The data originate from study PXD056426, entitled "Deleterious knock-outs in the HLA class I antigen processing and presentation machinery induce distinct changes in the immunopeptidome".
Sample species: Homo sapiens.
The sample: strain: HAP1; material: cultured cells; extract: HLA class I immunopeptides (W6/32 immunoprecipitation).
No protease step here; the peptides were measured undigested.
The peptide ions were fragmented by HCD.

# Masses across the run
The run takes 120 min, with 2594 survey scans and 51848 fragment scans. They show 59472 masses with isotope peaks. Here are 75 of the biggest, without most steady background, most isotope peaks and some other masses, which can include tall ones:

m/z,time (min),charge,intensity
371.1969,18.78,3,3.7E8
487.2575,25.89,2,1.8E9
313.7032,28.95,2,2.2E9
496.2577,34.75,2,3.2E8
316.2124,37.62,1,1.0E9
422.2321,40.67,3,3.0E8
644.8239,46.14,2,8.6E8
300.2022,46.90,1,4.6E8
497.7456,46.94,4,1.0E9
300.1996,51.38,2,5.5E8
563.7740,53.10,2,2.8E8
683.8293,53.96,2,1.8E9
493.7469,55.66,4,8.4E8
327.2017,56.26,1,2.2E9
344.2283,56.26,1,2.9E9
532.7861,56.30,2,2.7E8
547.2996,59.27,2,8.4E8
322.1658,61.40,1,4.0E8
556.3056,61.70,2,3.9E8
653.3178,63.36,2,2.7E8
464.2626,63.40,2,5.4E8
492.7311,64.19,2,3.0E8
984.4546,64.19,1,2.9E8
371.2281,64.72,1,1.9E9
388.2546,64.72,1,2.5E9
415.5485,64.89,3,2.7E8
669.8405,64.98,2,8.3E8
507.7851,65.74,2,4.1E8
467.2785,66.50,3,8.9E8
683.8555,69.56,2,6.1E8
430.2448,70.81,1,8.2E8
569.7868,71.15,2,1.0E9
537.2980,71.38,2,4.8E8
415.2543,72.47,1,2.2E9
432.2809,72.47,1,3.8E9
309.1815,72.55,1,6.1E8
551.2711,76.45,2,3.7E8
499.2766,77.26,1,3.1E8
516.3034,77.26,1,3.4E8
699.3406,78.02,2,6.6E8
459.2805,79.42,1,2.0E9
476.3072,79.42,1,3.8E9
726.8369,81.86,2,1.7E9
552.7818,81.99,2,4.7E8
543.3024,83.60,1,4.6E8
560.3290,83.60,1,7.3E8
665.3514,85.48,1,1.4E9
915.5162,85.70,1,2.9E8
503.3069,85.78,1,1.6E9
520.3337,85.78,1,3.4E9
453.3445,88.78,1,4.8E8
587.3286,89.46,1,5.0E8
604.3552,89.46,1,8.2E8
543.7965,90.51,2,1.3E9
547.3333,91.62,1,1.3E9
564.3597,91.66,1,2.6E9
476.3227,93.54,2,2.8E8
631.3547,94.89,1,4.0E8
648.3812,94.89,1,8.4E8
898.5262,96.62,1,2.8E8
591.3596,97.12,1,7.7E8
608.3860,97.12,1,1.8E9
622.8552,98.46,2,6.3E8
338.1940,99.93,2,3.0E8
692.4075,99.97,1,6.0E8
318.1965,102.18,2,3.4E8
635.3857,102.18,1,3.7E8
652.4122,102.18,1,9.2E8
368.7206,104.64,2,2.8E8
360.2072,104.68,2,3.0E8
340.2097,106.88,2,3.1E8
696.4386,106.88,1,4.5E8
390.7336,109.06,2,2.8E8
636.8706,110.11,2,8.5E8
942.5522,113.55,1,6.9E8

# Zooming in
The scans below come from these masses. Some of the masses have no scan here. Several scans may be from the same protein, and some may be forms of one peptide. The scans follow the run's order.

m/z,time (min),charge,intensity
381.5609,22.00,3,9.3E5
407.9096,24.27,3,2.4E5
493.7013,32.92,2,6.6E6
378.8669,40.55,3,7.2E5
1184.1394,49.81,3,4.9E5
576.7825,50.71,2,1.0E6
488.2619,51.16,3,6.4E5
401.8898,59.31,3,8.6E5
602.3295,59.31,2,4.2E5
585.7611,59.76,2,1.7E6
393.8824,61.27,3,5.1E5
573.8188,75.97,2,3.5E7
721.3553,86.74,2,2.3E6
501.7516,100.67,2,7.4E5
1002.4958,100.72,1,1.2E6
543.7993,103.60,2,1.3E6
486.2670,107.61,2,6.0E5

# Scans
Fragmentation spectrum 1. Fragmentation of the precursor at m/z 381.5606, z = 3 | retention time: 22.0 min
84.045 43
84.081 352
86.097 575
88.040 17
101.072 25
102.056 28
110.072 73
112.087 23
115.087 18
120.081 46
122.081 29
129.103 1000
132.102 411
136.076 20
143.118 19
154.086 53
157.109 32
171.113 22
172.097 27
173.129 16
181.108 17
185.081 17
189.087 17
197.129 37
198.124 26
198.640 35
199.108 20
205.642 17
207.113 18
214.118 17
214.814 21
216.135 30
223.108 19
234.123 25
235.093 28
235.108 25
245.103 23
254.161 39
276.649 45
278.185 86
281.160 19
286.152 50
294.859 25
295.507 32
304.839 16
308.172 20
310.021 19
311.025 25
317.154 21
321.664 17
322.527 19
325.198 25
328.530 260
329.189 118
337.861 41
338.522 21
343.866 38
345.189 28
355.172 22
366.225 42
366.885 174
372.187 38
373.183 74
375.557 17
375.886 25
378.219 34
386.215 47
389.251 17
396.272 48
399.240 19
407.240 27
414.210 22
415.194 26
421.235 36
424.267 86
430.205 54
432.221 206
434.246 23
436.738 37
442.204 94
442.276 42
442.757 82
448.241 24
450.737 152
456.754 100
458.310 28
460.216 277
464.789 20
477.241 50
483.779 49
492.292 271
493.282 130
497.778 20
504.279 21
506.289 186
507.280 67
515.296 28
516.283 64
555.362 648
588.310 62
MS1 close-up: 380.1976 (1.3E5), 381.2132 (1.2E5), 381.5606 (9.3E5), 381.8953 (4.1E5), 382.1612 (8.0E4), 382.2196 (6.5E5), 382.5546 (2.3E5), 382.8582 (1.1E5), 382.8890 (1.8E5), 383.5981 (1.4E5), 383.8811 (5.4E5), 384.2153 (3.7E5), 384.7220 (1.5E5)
Sequence: RESSKPRAVL
Assignment confidence: 99%
Alternative assignments: n/a
Source protein: Serine/threonine-protein phosphatase 2A 55 kDa regulatory subunit B gamma isoform (PPP2R2C, Q9Y2T4)
Peak labels: 132.102 (y1), 458.310 (y4), 555.362 (y5), 278.185 (y5^2), 286.152 (b2), 373.183 (b3), 460.216 (b4), 588.310 (b5), 421.235 (b7^2), 456.754 (b8^2), 506.289 (b9^2), 355.172 (b3-18), 442.204 (b4-18), 448.241 (b8-17^2), 497.778 (b9-17^2), 345.189 (a3), 432.221 (a4), 375.557 (precursor-18^3), 375.886 (precursor-17^3), 325.198 (int PRA), 424.267 (int PRAV), 84.045 (imm. E-18), 84.081 (imm. K-17), 86.097 (imm. L/I), 102.056 (imm. E), 112.087 (imm. R-17)

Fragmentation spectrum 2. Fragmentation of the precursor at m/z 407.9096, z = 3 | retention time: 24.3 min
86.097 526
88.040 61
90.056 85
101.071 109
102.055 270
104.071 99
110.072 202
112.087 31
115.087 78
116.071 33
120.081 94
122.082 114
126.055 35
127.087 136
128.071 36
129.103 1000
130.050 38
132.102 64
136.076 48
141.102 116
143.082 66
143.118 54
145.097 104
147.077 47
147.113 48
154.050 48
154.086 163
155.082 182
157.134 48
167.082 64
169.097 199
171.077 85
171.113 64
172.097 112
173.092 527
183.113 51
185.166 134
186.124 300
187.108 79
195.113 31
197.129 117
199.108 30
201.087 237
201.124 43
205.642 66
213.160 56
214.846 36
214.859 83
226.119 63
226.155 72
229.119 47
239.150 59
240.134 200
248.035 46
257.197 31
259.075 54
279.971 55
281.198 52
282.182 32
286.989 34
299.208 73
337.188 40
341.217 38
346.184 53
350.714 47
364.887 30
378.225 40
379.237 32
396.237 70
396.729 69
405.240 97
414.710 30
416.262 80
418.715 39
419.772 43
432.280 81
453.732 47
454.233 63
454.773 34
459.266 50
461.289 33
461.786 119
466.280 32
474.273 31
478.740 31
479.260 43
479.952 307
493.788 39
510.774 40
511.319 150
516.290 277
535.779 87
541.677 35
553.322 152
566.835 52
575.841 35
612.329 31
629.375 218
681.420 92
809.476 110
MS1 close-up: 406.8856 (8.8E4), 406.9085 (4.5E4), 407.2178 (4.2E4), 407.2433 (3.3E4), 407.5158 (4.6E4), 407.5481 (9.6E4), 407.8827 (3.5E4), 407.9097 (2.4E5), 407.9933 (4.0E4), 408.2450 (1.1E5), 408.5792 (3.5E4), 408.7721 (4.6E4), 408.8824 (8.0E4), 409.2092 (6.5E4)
Sequence: AEVIQKHQRL
Assignment confidence: 99%
Alternative assignments: n/a
Source protein: Aldehyde dehydrogenase family 16 member A1 (ALDH16A1, Q8IZ83)
Peak labels: 132.102 (y1), 416.262 (y3), 553.322 (y4), 681.420 (y5), 341.217 (y5^2), 809.476 (y6), 405.240 (y6^2), 461.786 (y7^2), 511.319 (y8^2), 575.841 (y9^2), 201.087 (b2), 396.729 (y6-17^2), 566.835 (y9-18^2), 173.092 (a2), 86.097 (imm. L/I), 101.071 (imm. Q), 102.055 (imm. E), 110.072 (imm. H), 112.087 (imm. R-17)

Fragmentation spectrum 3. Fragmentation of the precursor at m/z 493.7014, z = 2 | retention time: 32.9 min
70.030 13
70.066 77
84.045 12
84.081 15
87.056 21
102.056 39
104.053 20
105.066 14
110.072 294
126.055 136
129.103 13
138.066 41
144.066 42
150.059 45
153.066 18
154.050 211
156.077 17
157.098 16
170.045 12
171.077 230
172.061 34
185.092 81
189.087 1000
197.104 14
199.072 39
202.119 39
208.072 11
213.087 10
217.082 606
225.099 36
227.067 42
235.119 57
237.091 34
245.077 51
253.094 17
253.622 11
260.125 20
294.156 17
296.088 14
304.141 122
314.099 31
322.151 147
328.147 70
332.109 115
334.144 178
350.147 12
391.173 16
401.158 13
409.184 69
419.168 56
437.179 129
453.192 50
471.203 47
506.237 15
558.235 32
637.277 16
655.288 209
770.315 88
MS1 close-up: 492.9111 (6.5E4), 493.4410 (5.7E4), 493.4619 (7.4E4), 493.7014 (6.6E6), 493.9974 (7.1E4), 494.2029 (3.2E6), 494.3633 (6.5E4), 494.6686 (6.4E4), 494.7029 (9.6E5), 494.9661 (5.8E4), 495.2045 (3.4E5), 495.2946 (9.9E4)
Sequence: SEDPSHPSM
Assignment confidence: 99%
Alternative assignments: n/a
Source protein: Chromodomain-helicase-DNA-binding protein 4 (CHD4, Q14839)
Peak labels: 150.059 (y1), 237.091 (y2), 334.144 (y3), 471.203 (y4), 558.235 (y5), 655.288 (y6), 328.147 (y6^2), 770.315 (y7), 217.082 (b2), 332.109 (b3), 419.168 (b8^2), 453.192 (y4-18), 637.277 (y6-18), 199.072 (b2-18), 314.099 (b3-18), 189.087 (a2), 157.098 (int PS-28), 185.092 (int PS), 197.104 (int SH-28), 213.087 (int DP), 225.099 (int SH), 227.067 (int ED-18), 235.119 (int HP), 245.077 (int ED), 304.141 (int PSH-18), 322.151 (int PSH), 409.184 (int SHPS), 437.179 (int DPSH), 506.237 (int PSHPS), 70.066 (imm. P), 84.045 (imm. E-18), 102.056 (imm. E), 104.053 (imm. M), 110.072 (imm. H)

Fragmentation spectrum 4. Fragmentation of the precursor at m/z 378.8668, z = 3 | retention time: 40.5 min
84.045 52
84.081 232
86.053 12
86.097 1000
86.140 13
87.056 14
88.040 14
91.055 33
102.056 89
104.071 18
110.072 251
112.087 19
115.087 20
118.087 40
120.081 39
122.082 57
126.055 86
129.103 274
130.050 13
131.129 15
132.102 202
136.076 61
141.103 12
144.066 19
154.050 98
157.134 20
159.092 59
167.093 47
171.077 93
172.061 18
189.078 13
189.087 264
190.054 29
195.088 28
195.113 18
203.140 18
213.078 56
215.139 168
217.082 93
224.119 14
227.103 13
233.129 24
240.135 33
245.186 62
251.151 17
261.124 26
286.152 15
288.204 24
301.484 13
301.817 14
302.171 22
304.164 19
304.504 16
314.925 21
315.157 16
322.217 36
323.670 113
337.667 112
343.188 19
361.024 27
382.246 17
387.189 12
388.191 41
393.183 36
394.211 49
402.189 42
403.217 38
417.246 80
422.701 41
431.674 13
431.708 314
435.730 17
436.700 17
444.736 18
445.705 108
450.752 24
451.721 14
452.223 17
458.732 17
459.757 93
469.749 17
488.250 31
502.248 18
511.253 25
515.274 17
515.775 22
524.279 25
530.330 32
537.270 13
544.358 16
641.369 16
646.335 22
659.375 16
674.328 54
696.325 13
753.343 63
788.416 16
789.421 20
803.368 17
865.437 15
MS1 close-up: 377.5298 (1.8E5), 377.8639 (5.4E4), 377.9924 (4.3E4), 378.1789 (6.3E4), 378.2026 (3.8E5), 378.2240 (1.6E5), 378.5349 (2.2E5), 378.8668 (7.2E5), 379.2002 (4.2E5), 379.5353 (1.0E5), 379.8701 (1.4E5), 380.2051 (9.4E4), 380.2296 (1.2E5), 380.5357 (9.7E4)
Sequence: SEWRHGHLL
Assignment confidence: 99%
Alternative assignments: n/a
Source protein: Protein FAM124A (FAM124A, Q86V42)
Peak labels: 132.102 (y1), 245.186 (y2), 382.246 (y3), 459.757 (y7^2), 524.279 (y8^2), 217.082 (b2), 696.325 (b5), 753.343 (b6), 445.705 (b7^2), 502.248 (b8^2), 515.274 (y8-18^2), 436.700 (b7-18^2), 189.087 (a2), 167.093 (int HG-28), 195.088 (int HG), 251.151 (int HL), 343.188 (int WR), 488.250 (int RHGH), 537.270 (int WRHG), 84.045 (imm. E-18), 86.097 (imm. L/I), 102.056 (imm. E), 110.072 (imm. H), 112.087 (imm. R-17), 159.092 (imm. W), 515.775 (y8-18^2+i)

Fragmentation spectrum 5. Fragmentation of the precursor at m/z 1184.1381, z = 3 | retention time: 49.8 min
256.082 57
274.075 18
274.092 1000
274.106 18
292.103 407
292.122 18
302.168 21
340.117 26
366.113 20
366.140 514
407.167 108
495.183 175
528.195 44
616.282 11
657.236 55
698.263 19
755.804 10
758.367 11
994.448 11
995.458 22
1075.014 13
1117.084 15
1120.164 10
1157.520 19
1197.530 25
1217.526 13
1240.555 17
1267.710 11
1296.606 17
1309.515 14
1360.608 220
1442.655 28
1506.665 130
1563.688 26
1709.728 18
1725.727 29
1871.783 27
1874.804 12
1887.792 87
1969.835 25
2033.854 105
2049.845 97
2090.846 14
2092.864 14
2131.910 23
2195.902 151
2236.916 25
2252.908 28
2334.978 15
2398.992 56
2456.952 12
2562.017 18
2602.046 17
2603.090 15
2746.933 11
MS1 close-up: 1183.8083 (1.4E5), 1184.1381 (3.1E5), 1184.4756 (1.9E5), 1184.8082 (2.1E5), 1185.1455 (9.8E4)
Sequence: no reliable match

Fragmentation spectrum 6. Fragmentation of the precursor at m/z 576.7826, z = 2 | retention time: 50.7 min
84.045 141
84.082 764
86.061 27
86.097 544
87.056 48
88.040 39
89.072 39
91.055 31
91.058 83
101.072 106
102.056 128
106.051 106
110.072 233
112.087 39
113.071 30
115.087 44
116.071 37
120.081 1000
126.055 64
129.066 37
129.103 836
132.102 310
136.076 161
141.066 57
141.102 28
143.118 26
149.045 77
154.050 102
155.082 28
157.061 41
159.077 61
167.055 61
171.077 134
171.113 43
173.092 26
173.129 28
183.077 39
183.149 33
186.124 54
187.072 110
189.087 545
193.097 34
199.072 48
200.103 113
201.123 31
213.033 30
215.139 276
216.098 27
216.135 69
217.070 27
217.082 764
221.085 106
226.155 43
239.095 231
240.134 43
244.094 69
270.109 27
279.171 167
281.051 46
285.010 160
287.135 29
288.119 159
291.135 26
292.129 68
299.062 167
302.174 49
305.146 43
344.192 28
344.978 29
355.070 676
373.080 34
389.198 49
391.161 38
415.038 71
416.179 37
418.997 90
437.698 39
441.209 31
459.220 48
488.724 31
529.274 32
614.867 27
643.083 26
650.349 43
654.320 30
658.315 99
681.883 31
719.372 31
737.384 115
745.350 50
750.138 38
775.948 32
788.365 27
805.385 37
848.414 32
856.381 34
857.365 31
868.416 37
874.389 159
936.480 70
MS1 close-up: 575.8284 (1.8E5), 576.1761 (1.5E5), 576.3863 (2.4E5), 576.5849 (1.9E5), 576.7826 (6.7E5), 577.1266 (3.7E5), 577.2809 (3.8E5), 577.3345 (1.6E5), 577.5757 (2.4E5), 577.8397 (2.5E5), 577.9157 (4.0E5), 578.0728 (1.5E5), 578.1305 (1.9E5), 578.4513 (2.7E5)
Sequence: SEAQSKNEFL
Assignment confidence: 99%
Alternative assignments: n/a
Source protein: Centrosomal protein of 290 kDa (CEP290, O15078)
Peak labels: 132.102 (y1), 279.171 (y2), 650.349 (y5), 737.384 (y6), 936.480 (y8), 217.082 (b2), 288.119 (b3), 416.179 (b4), 745.350 (b7), 874.389 (b8), 437.698 (b8^2), 719.372 (y6-18), 848.414 (y7-17), 199.072 (b2-18), 270.109 (b3-18), 856.381 (b8-18), 857.365 (b8-17), 189.087 (a2), 287.135 (int AQS), 344.192 (int QSK), 391.161 (int NEF), 459.220 (int SKNE), 84.045 (imm. E-18), 84.082 (imm. K-17), 86.097 (imm. L/I), 87.056 (imm. N), 101.072 (imm. Q), 102.056 (imm. E), 120.081 (imm. F)

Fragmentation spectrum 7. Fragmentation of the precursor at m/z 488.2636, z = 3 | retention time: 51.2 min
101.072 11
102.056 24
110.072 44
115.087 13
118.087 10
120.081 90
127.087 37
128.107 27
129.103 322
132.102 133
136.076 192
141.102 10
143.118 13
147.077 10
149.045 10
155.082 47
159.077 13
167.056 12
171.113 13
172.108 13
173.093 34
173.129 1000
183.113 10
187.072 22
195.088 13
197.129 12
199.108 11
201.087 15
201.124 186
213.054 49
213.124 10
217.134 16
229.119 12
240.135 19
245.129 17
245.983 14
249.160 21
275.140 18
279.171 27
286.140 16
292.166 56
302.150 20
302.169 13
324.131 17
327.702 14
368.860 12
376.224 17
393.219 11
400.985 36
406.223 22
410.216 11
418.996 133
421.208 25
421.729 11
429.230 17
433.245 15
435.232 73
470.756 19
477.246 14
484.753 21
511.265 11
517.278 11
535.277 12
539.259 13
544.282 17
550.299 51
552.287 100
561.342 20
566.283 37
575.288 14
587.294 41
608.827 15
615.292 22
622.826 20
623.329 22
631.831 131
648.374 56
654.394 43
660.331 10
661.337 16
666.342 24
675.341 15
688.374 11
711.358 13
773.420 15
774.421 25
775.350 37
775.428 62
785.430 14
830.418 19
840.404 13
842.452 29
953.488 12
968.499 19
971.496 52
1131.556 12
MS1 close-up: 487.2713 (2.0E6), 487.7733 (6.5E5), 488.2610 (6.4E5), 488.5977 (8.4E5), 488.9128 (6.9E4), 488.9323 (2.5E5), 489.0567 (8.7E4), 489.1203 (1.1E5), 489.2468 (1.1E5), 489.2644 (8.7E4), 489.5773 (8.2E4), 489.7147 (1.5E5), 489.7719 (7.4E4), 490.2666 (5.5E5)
Sequence: SLYKEGHSKGPFL
Assignment confidence: 99%
Alternative assignments: n/a
Source protein: Chromodomain-helicase-DNA-binding protein 4 (CHD4, Q14839)
Peak labels: 132.102 (y1), 279.171 (y2), 376.224 (y3), 433.245 (y4), 561.342 (y5), 648.374 (y6), 785.430 (y7), 393.219 (y7^2), 842.452 (y8), 421.729 (y8^2), 971.496 (y9), 550.299 (y10^2), 631.831 (y11^2), 688.374 (y12^2), 201.124 (b2), 544.282 (b10^2), 666.342 (b12^2), 953.488 (y9-18), 477.246 (y9-18^2), 622.826 (y11-18^2), 183.113 (b2-18), 660.331 (b6-18), 535.277 (b10-18^2), 173.129 (a2), 127.087 (int GP-28), 155.082 (int GP), 159.077 (int EG-28), 187.072 (int EG), 195.088 (int GH), 217.134 (int PF-28), 245.129 (int PF), 292.166 (int YK), 302.150 (int GPF), 324.131 (int EGH), 410.216 (int GHSK), 421.208 (int YKE), 102.056 (imm. E), 110.072 (imm. H), 120.081 (imm. F), 136.076 (imm. Y), 623.329 (y11-18^2+i)

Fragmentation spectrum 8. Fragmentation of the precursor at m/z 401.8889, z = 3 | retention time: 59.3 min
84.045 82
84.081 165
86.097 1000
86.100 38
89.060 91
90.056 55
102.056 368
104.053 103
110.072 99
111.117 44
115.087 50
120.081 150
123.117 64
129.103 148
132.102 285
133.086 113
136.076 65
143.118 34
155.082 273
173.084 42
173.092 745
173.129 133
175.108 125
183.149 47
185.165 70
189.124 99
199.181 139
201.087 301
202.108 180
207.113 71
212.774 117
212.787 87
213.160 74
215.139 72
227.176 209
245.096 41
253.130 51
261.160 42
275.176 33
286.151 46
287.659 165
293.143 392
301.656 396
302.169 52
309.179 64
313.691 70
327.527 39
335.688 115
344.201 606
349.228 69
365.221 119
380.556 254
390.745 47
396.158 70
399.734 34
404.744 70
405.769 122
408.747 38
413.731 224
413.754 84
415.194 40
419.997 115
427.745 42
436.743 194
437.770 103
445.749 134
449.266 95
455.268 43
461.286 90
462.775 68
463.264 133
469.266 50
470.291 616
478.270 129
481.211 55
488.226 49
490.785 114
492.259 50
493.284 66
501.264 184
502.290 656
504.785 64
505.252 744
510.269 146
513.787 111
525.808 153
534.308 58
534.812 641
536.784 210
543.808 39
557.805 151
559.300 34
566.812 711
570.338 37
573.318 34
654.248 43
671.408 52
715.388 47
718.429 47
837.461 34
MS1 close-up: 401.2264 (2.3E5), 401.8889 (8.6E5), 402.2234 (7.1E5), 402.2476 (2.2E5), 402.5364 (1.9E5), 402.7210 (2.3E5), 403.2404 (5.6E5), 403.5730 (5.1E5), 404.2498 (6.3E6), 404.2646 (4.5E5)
Sequence: AEERALRVM(ox)L
Assignment confidence: 99%
Alternative assignments: n/a
Source protein: Programmed cell death protein 7 (PDCD7, Q8N8D1)
Peak labels: 132.102 (y1), 534.308 (y4), 718.429 (y6), 437.770 (y7^2), 502.290 (y8^2), 566.812 (y9^2), 201.087 (b2), 413.731 (b7^2), 463.264 (b8^2), 536.784 (b9^2), 215.139 (y2-64), 405.769 (y7-64^2), 470.291 (y8-64^2), 493.284 (y8-18^2), 534.812 (y9-64^2), 557.805 (y9-18^2), 173.092 (a2), 380.556 (precursor-64^3), 415.194 (int EER), 84.045 (imm. E-18), 86.097 (imm. L/I), 102.056 (imm. E), 104.053 (imm. M)

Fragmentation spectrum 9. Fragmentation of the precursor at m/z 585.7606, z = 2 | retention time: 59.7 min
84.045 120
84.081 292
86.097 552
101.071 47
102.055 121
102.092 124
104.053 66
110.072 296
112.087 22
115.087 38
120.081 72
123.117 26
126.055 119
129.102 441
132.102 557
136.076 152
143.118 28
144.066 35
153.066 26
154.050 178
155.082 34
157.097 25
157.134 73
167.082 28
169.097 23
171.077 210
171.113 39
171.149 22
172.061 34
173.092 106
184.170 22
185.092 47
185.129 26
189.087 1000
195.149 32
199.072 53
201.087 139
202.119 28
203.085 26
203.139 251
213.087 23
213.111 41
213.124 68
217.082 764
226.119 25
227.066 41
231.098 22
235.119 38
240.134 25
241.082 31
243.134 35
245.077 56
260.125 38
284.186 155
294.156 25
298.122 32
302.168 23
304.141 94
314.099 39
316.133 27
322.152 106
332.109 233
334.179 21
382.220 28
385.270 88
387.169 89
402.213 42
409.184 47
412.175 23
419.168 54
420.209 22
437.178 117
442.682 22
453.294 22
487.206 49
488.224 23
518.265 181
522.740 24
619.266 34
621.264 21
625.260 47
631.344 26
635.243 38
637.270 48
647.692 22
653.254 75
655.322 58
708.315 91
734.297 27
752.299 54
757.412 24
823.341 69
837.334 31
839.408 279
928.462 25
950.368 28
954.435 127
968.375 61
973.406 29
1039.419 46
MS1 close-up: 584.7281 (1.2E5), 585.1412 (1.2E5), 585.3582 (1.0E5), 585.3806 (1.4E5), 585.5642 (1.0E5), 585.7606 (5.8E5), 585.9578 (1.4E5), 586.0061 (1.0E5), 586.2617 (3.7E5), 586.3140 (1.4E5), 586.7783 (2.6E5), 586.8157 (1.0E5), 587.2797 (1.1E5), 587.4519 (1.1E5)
Compared with scan 3, this peptide measures about 184.12 Da heavier. Shared peaks include scan 3's b2, b3 and b8^2. Moved by the same mass, divided by the ion's charge: scan 3's y1 to 334.179 (y3 here), y3 to 518.265 (y5 here), y4 to 655.322 (y6 here), y6 to 839.408 (y8 here), y6^2 to 420.209 (y8^2 here).
Sequence: SEDPSHPSMAL
Assignment confidence: 99%
Alternative assignments: n/a
Source protein: Chromodomain-helicase-DNA-binding protein 4 (CHD4, Q14839)
Peak labels: 132.102 (y1), 203.139 (y2), 334.179 (y3), 518.265 (y5), 655.322 (y6), 839.408 (y8), 420.209 (y8^2), 954.435 (y9), 217.082 (b2), 332.109 (b3), 653.254 (b6), 837.334 (b8), 419.168 (b8^2), 968.375 (b9), 1039.419 (b10), 185.129 (y2-18), 199.072 (b2-18), 314.099 (b3-18), 635.243 (b6-18), 950.368 (b9-18), 189.087 (a2), 625.260 (a6), 157.097 (int PS-28), 167.082 (int PS-18), 185.092 (int PS), 203.085 (int MA), 213.087 (int DP), 227.066 (int ED-18), 235.119 (int HP), 245.077 (int ED), 298.122 (int PSM-18), 304.141 (int PSH-18), 316.133 (int PSM), 322.152 (int PSH), 387.169 (int PSMA), 409.184 (int SHPS), 437.178 (int DPSH), 84.045 (imm. E-18), 86.097 (imm. L/I), 102.055 (imm. E), 104.053 (imm. M), 110.072 (imm. H)

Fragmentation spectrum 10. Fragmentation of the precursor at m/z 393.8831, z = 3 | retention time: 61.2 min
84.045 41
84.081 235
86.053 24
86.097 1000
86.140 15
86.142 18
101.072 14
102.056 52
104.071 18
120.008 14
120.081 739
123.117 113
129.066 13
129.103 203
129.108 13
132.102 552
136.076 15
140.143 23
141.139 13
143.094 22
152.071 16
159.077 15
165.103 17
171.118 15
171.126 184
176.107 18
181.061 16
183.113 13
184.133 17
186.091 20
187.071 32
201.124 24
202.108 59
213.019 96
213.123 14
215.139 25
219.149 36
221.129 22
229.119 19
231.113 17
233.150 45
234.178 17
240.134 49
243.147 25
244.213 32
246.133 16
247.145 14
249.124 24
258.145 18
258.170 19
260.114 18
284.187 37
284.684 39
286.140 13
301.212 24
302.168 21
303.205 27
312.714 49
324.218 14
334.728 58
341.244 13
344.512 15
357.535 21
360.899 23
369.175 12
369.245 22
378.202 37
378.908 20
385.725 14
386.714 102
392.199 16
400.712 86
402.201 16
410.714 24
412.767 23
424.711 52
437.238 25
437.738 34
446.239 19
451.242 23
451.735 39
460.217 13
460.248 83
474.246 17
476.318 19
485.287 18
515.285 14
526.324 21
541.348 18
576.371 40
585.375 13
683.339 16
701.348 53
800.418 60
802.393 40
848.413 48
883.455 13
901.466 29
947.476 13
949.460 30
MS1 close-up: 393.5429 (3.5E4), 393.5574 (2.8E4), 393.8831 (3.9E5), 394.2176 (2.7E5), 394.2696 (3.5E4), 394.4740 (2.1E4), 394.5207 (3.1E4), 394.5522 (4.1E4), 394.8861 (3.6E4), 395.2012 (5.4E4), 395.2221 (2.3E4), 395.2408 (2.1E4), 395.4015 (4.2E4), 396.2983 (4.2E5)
Sequence: KEKEGEVFTL
Assignment confidence: 99%
Alternative assignments: n/a
Source protein: Centrosomal protein of 290 kDa (CEP290, O15078)
Peak labels: 132.102 (y1), 233.150 (y2), 258.145 (b2), 515.285 (b4), 701.348 (b6), 800.418 (b7), 400.712 (b7^2), 947.476 (b8), 474.246 (b8^2), 215.139 (y2-18), 240.134 (b2-18), 683.339 (b6-18), 392.199 (b7-17^2), 159.077 (int EG-28), 187.071 (int EG), 201.124 (int EV-28), 219.149 (int VF-28), 221.129 (int FT-28), 229.119 (int EV), 231.113 (int FT-18), 247.145 (int VF), 249.124 (int FT), 286.140 (int GEV), 84.045 (imm. E-18), 84.081 (imm. K-17), 86.097 (imm. L/I), 102.056 (imm. E), 120.081 (imm. F)

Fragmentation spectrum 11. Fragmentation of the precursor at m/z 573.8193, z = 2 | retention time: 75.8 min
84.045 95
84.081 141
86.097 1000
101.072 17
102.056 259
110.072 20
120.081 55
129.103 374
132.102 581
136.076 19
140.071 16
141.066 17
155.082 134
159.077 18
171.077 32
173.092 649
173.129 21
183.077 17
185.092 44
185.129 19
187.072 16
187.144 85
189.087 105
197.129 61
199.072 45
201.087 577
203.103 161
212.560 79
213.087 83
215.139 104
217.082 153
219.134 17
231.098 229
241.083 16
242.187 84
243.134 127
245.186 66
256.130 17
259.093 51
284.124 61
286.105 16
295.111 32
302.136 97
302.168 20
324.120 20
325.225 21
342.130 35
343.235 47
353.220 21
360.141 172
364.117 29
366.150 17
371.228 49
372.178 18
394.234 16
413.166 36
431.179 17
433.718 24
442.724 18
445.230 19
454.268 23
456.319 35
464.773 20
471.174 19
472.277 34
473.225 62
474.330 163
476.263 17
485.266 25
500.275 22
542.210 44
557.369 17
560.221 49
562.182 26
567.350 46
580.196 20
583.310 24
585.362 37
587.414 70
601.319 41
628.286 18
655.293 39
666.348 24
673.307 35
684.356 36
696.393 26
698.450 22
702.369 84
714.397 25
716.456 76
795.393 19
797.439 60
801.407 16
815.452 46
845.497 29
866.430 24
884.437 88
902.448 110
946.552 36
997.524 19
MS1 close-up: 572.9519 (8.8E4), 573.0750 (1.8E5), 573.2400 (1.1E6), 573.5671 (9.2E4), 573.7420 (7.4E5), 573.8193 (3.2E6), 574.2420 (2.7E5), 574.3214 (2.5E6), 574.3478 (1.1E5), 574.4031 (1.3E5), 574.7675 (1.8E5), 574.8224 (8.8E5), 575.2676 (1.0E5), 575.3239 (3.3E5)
Sequence: AETEEIKTIL
Assignment confidence: 99%
Alternative assignments: n/a
Source protein: Phosphorylase b kinase regulatory subunit alpha, skeletal muscle isoform (PHKA1, P46020)
Peak labels: 132.102 (y1), 245.186 (y2), 474.330 (y4), 587.414 (y5), 716.456 (y6), 845.497 (y7), 946.552 (y8), 201.087 (b2), 302.136 (b3), 431.179 (b4), 560.221 (b5), 673.307 (b6), 801.407 (b7), 902.448 (b8), 456.319 (y4-18), 698.450 (y6-18), 464.773 (y8-18^2), 183.077 (b2-18), 284.124 (b3-18), 413.166 (b4-18), 542.210 (b5-18), 655.293 (b6-18), 884.437 (b8-18), 442.724 (b8-18^2), 997.524 (b9-18), 173.092 (a2), 187.144 (int TI-28), 197.129 (int TI-18), 203.103 (int ET-28), 213.087 (int ET-18), 215.139 (int TI), 231.098 (int ET), 241.083 (int EE-18), 242.187 (int IK), 243.134 (int EI), 259.093 (int EE), 325.225 (int IKT-18), 342.130 (int ETE-18), 343.235 (int IKT), 353.220 (int EIK-18), 360.141 (int ETE), 371.228 (int EIK), 372.178 (int EEI), 472.277 (int EIKT), 473.225 (int TEEI), 500.275 (int EEIK), 84.045 (imm. E-18), 84.081 (imm. K-17), 86.097 (imm. L/I), 102.056 (imm. E)

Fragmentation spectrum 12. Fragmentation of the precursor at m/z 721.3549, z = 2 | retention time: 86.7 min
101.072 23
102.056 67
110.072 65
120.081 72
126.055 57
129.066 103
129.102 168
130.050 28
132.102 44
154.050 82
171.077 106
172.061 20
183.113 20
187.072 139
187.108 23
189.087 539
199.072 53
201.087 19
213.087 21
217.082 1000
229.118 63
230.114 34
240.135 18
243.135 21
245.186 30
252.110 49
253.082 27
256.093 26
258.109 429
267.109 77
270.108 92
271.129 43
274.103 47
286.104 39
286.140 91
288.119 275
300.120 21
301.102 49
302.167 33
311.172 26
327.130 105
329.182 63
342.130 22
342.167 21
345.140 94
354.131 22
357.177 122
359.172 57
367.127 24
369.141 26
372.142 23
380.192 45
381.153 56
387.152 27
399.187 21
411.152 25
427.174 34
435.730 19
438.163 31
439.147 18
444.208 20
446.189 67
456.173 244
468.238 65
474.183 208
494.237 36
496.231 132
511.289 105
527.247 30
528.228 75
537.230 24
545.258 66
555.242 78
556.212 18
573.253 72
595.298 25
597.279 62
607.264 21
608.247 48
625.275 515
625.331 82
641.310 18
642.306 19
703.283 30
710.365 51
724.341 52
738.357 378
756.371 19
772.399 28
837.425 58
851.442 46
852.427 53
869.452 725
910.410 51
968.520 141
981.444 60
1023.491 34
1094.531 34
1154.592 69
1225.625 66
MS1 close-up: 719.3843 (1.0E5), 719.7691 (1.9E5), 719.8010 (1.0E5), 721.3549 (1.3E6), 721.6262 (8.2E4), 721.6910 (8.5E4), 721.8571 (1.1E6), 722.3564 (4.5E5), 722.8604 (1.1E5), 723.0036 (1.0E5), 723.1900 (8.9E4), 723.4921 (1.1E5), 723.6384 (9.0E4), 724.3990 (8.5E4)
Sequence: SEAGEVPFNHEIL
Assignment confidence: 99%
Alternative assignments: n/a
Source protein: COP9 signalosome complex subunit 6 (COPS6, Q7L5N1)
Peak labels: 132.102 (y1), 245.186 (y2), 511.289 (y4), 625.331 (y5), 772.399 (y6), 869.452 (y7), 968.520 (y8), 1154.592 (y10), 1225.625 (y11), 217.082 (b2), 288.119 (b3), 345.140 (b4), 474.183 (b5), 573.253 (b6), 851.442 (y7-18), 852.427 (y7-17), 199.072 (b2-18), 270.108 (b3-18), 327.130 (b4-18), 456.173 (b5-18), 555.242 (b6-18), 189.087 (a2), 446.189 (a5), 545.258 (a6), 101.072 (int AG-28), 129.066 (int AG), 187.072 (int GE), 201.087 (int EA), 229.118 (int EV), 243.135 (int EI), 252.110 (int NH), 258.109 (int EAG), 267.109 (int HE), 286.140 (int GEV), 357.177 (int AGEV), 359.172 (int PFN), 380.192 (int HEI), 381.153 (int NHE), 387.152 (int EAGE), 494.237 (int NHEI), 496.231 (int PFNH), 625.275 (int PFNHE), 738.357 (int PFNHEI), 102.056 (imm. E), 110.072 (imm. H), 120.081 (imm. F)

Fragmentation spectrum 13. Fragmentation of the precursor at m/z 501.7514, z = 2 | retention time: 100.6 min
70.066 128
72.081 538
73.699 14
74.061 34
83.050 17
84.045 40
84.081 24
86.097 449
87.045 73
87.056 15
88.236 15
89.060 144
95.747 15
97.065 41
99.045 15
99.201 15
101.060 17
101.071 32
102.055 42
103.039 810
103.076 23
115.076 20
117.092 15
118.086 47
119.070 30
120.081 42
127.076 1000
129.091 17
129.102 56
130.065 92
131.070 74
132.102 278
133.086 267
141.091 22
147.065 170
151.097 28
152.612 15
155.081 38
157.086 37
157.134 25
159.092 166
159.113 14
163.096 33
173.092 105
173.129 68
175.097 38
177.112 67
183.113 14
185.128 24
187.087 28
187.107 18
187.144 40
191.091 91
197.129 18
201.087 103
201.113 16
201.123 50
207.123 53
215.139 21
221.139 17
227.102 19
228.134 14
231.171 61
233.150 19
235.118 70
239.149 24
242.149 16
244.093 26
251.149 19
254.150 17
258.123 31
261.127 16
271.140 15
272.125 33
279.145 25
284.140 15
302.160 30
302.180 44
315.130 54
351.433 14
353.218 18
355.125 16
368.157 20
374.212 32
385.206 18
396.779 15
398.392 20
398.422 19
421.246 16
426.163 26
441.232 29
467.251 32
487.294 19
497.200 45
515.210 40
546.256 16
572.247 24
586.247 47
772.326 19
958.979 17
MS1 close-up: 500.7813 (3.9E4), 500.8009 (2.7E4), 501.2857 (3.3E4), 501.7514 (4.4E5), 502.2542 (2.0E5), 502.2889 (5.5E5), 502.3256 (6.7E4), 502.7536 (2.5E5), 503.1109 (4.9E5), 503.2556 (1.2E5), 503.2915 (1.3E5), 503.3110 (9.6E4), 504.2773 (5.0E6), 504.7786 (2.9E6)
Sequence: AEADGAAWVL
Assignment confidence: 99%
Alternative assignments: n/a
Source protein: Programmed cell death protein 7 (PDCD7, Q8N8D1)
Peak labels: 132.102 (y1), 231.171 (y2), 201.087 (b2), 272.125 (b3), 515.210 (b6), 586.247 (b7), 772.326 (b8), 426.163 (b5-18), 497.200 (b6-18), 173.092 (a2), 244.093 (int ADG), 315.130 (int ADGA), 72.081 (imm. V), 84.045 (imm. E-18), 86.097 (imm. L/I), 102.055 (imm. E), 159.092 (imm. W)

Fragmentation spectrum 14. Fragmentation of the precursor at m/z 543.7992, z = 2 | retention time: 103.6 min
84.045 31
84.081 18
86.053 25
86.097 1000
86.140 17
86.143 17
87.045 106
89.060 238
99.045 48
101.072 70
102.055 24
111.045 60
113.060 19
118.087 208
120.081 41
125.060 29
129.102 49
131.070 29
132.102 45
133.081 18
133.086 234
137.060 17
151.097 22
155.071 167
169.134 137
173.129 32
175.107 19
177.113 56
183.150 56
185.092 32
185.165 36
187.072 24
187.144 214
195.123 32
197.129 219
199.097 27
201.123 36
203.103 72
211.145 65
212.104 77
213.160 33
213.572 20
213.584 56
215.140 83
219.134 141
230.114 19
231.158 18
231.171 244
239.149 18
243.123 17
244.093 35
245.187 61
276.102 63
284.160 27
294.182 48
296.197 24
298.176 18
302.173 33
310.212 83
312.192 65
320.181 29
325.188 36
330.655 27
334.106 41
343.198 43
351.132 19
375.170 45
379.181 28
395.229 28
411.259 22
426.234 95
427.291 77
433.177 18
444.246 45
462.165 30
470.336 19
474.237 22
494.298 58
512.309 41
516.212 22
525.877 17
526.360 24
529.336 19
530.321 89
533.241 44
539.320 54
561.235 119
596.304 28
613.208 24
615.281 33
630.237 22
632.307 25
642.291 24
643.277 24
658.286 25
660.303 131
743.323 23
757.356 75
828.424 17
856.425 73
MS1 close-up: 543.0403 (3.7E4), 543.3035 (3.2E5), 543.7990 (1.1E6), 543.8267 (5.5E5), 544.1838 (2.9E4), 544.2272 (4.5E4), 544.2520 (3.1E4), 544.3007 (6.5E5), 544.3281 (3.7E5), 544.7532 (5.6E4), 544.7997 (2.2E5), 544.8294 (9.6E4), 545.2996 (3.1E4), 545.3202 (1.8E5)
Sequence: GEM(ox)QVVPVLV
Assignment confidence: 99%
Alternative assignments: n/a
Source protein: Exosome RNA helicase MTR4 (MTREX, P42285)
Peak labels: 118.087 (y1), 231.171 (y2), 427.291 (y4), 526.360 (y5), 187.072 (b2), 334.106 (b3), 462.165 (b4), 561.235 (b5), 660.303 (b6), 757.356 (b7), 856.425 (b8), 213.160 (y2-18), 596.304 (b6-64), 642.291 (b6-18), 643.277 (b6-17), 533.241 (a5), 632.307 (a6), 828.424 (a8), 296.197 (int VVP), 310.212 (int PVL), 375.170 (int M(ox)QV), 474.237 (int M(ox)QVV), 84.045 (imm. E-18), 86.097 (imm. L/I), 101.072 (imm. Q), 102.055 (imm. E)

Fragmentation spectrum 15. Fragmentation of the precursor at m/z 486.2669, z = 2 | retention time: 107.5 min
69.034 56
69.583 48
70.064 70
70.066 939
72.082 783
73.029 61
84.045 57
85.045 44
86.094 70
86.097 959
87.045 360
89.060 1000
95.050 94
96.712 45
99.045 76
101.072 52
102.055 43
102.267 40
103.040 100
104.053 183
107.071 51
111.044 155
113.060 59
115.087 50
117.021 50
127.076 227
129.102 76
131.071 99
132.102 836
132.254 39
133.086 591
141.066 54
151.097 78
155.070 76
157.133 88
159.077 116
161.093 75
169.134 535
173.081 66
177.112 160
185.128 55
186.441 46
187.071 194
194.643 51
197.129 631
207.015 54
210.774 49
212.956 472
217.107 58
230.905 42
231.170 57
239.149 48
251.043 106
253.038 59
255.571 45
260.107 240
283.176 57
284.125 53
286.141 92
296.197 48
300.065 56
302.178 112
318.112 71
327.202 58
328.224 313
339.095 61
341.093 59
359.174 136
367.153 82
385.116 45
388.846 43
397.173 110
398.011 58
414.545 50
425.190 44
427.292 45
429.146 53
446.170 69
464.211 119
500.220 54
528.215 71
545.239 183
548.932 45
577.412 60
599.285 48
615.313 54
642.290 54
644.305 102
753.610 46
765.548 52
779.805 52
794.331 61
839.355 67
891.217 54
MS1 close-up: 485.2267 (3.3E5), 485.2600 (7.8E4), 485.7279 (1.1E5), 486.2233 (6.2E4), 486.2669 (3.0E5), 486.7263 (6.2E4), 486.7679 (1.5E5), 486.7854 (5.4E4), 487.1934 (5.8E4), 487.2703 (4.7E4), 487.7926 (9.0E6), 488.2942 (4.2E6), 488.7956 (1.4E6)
Compared with scan 14, the neutral mass is about 115.06 Da lighter. Shared peaks include scan 14's b2. Moved by the same mass: that scan's b5 to 446.170 (b4 here), b6 to 545.239 (b5 here).
Sequence: GEMQVVPVL
Assignment confidence: 99%
Alternative assignments: n/a
Source protein: Exosome RNA helicase MTR4 (MTREX, P42285)
Peak labels: 132.102 (y1), 231.170 (y2), 328.224 (y3), 427.292 (y4), 187.071 (b2), 318.112 (b3), 446.170 (b4), 545.239 (b5), 644.305 (b6), 429.146 (b4-17), 528.215 (b5-17), 159.077 (a2), 296.197 (int VVP), 327.202 (int QVV), 359.174 (int MQV), 70.066 (imm. P), 72.082 (imm. V), 84.045 (imm. E-18), 86.097 (imm. L/I), 101.072 (imm. Q), 102.055 (imm. E), 104.053 (imm. M)

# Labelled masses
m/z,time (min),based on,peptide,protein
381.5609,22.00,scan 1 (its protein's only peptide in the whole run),RESSKPRAVL,PPP2R2C (rests on one peptide)
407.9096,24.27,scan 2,AEVIQKHQRL,ALDH16A1
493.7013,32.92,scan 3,SEDPSHPSM,CHD4
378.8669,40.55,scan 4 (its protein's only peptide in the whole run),SEWRHGHLL,FAM124A (rests on one peptide)
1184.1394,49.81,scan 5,unassigned,-
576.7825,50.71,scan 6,SEAQSKNEFL,CEP290
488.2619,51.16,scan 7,SLYKEGHSKGPFL,CHD4
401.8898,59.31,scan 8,AEERALRVM(ox)L,PDCD7
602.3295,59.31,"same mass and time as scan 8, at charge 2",AEERALRVM(ox)L,PDCD7
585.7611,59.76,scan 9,SEDPSHPSMAL,CHD4
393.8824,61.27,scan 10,KEKEGEVFTL,CEP290
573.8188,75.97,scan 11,AETEEIKTIL,PHKA1
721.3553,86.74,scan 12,SEAGEVPFNHEIL,COPS6
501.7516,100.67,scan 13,AEADGAAWVL,PDCD7
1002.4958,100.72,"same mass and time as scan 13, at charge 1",AEADGAAWVL,PDCD7
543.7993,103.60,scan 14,GEM(ox)QVVPVLV,MTREX
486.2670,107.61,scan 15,GEMQVVPVL,MTREX

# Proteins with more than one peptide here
- Scans 3, 7 and 9: 3 peptides of Chromodomain-helicase-DNA-binding protein 4 (CHD4, Q14839). These scans cover residues 767-779 and 1808-1818 of its 1912 residues.
- Scans 6 and 10: 2 peptides of Centrosomal protein of 290 kDa (CEP290, O15078). These scans cover residues 603-612 and 1930-1939 of its 2479 residues.
- Scans 8 and 13: 2 peptides of Programmed cell death protein 7 (PDCD7, Q8N8D1). These scans cover residues 198-207 and 368-377 of its 485 residues.
- Scans 14 and 15: 2 peptides of Exosome RNA helicase MTR4 (MTREX, P42285). These scans cover residues 724-733 of its 1042 residues.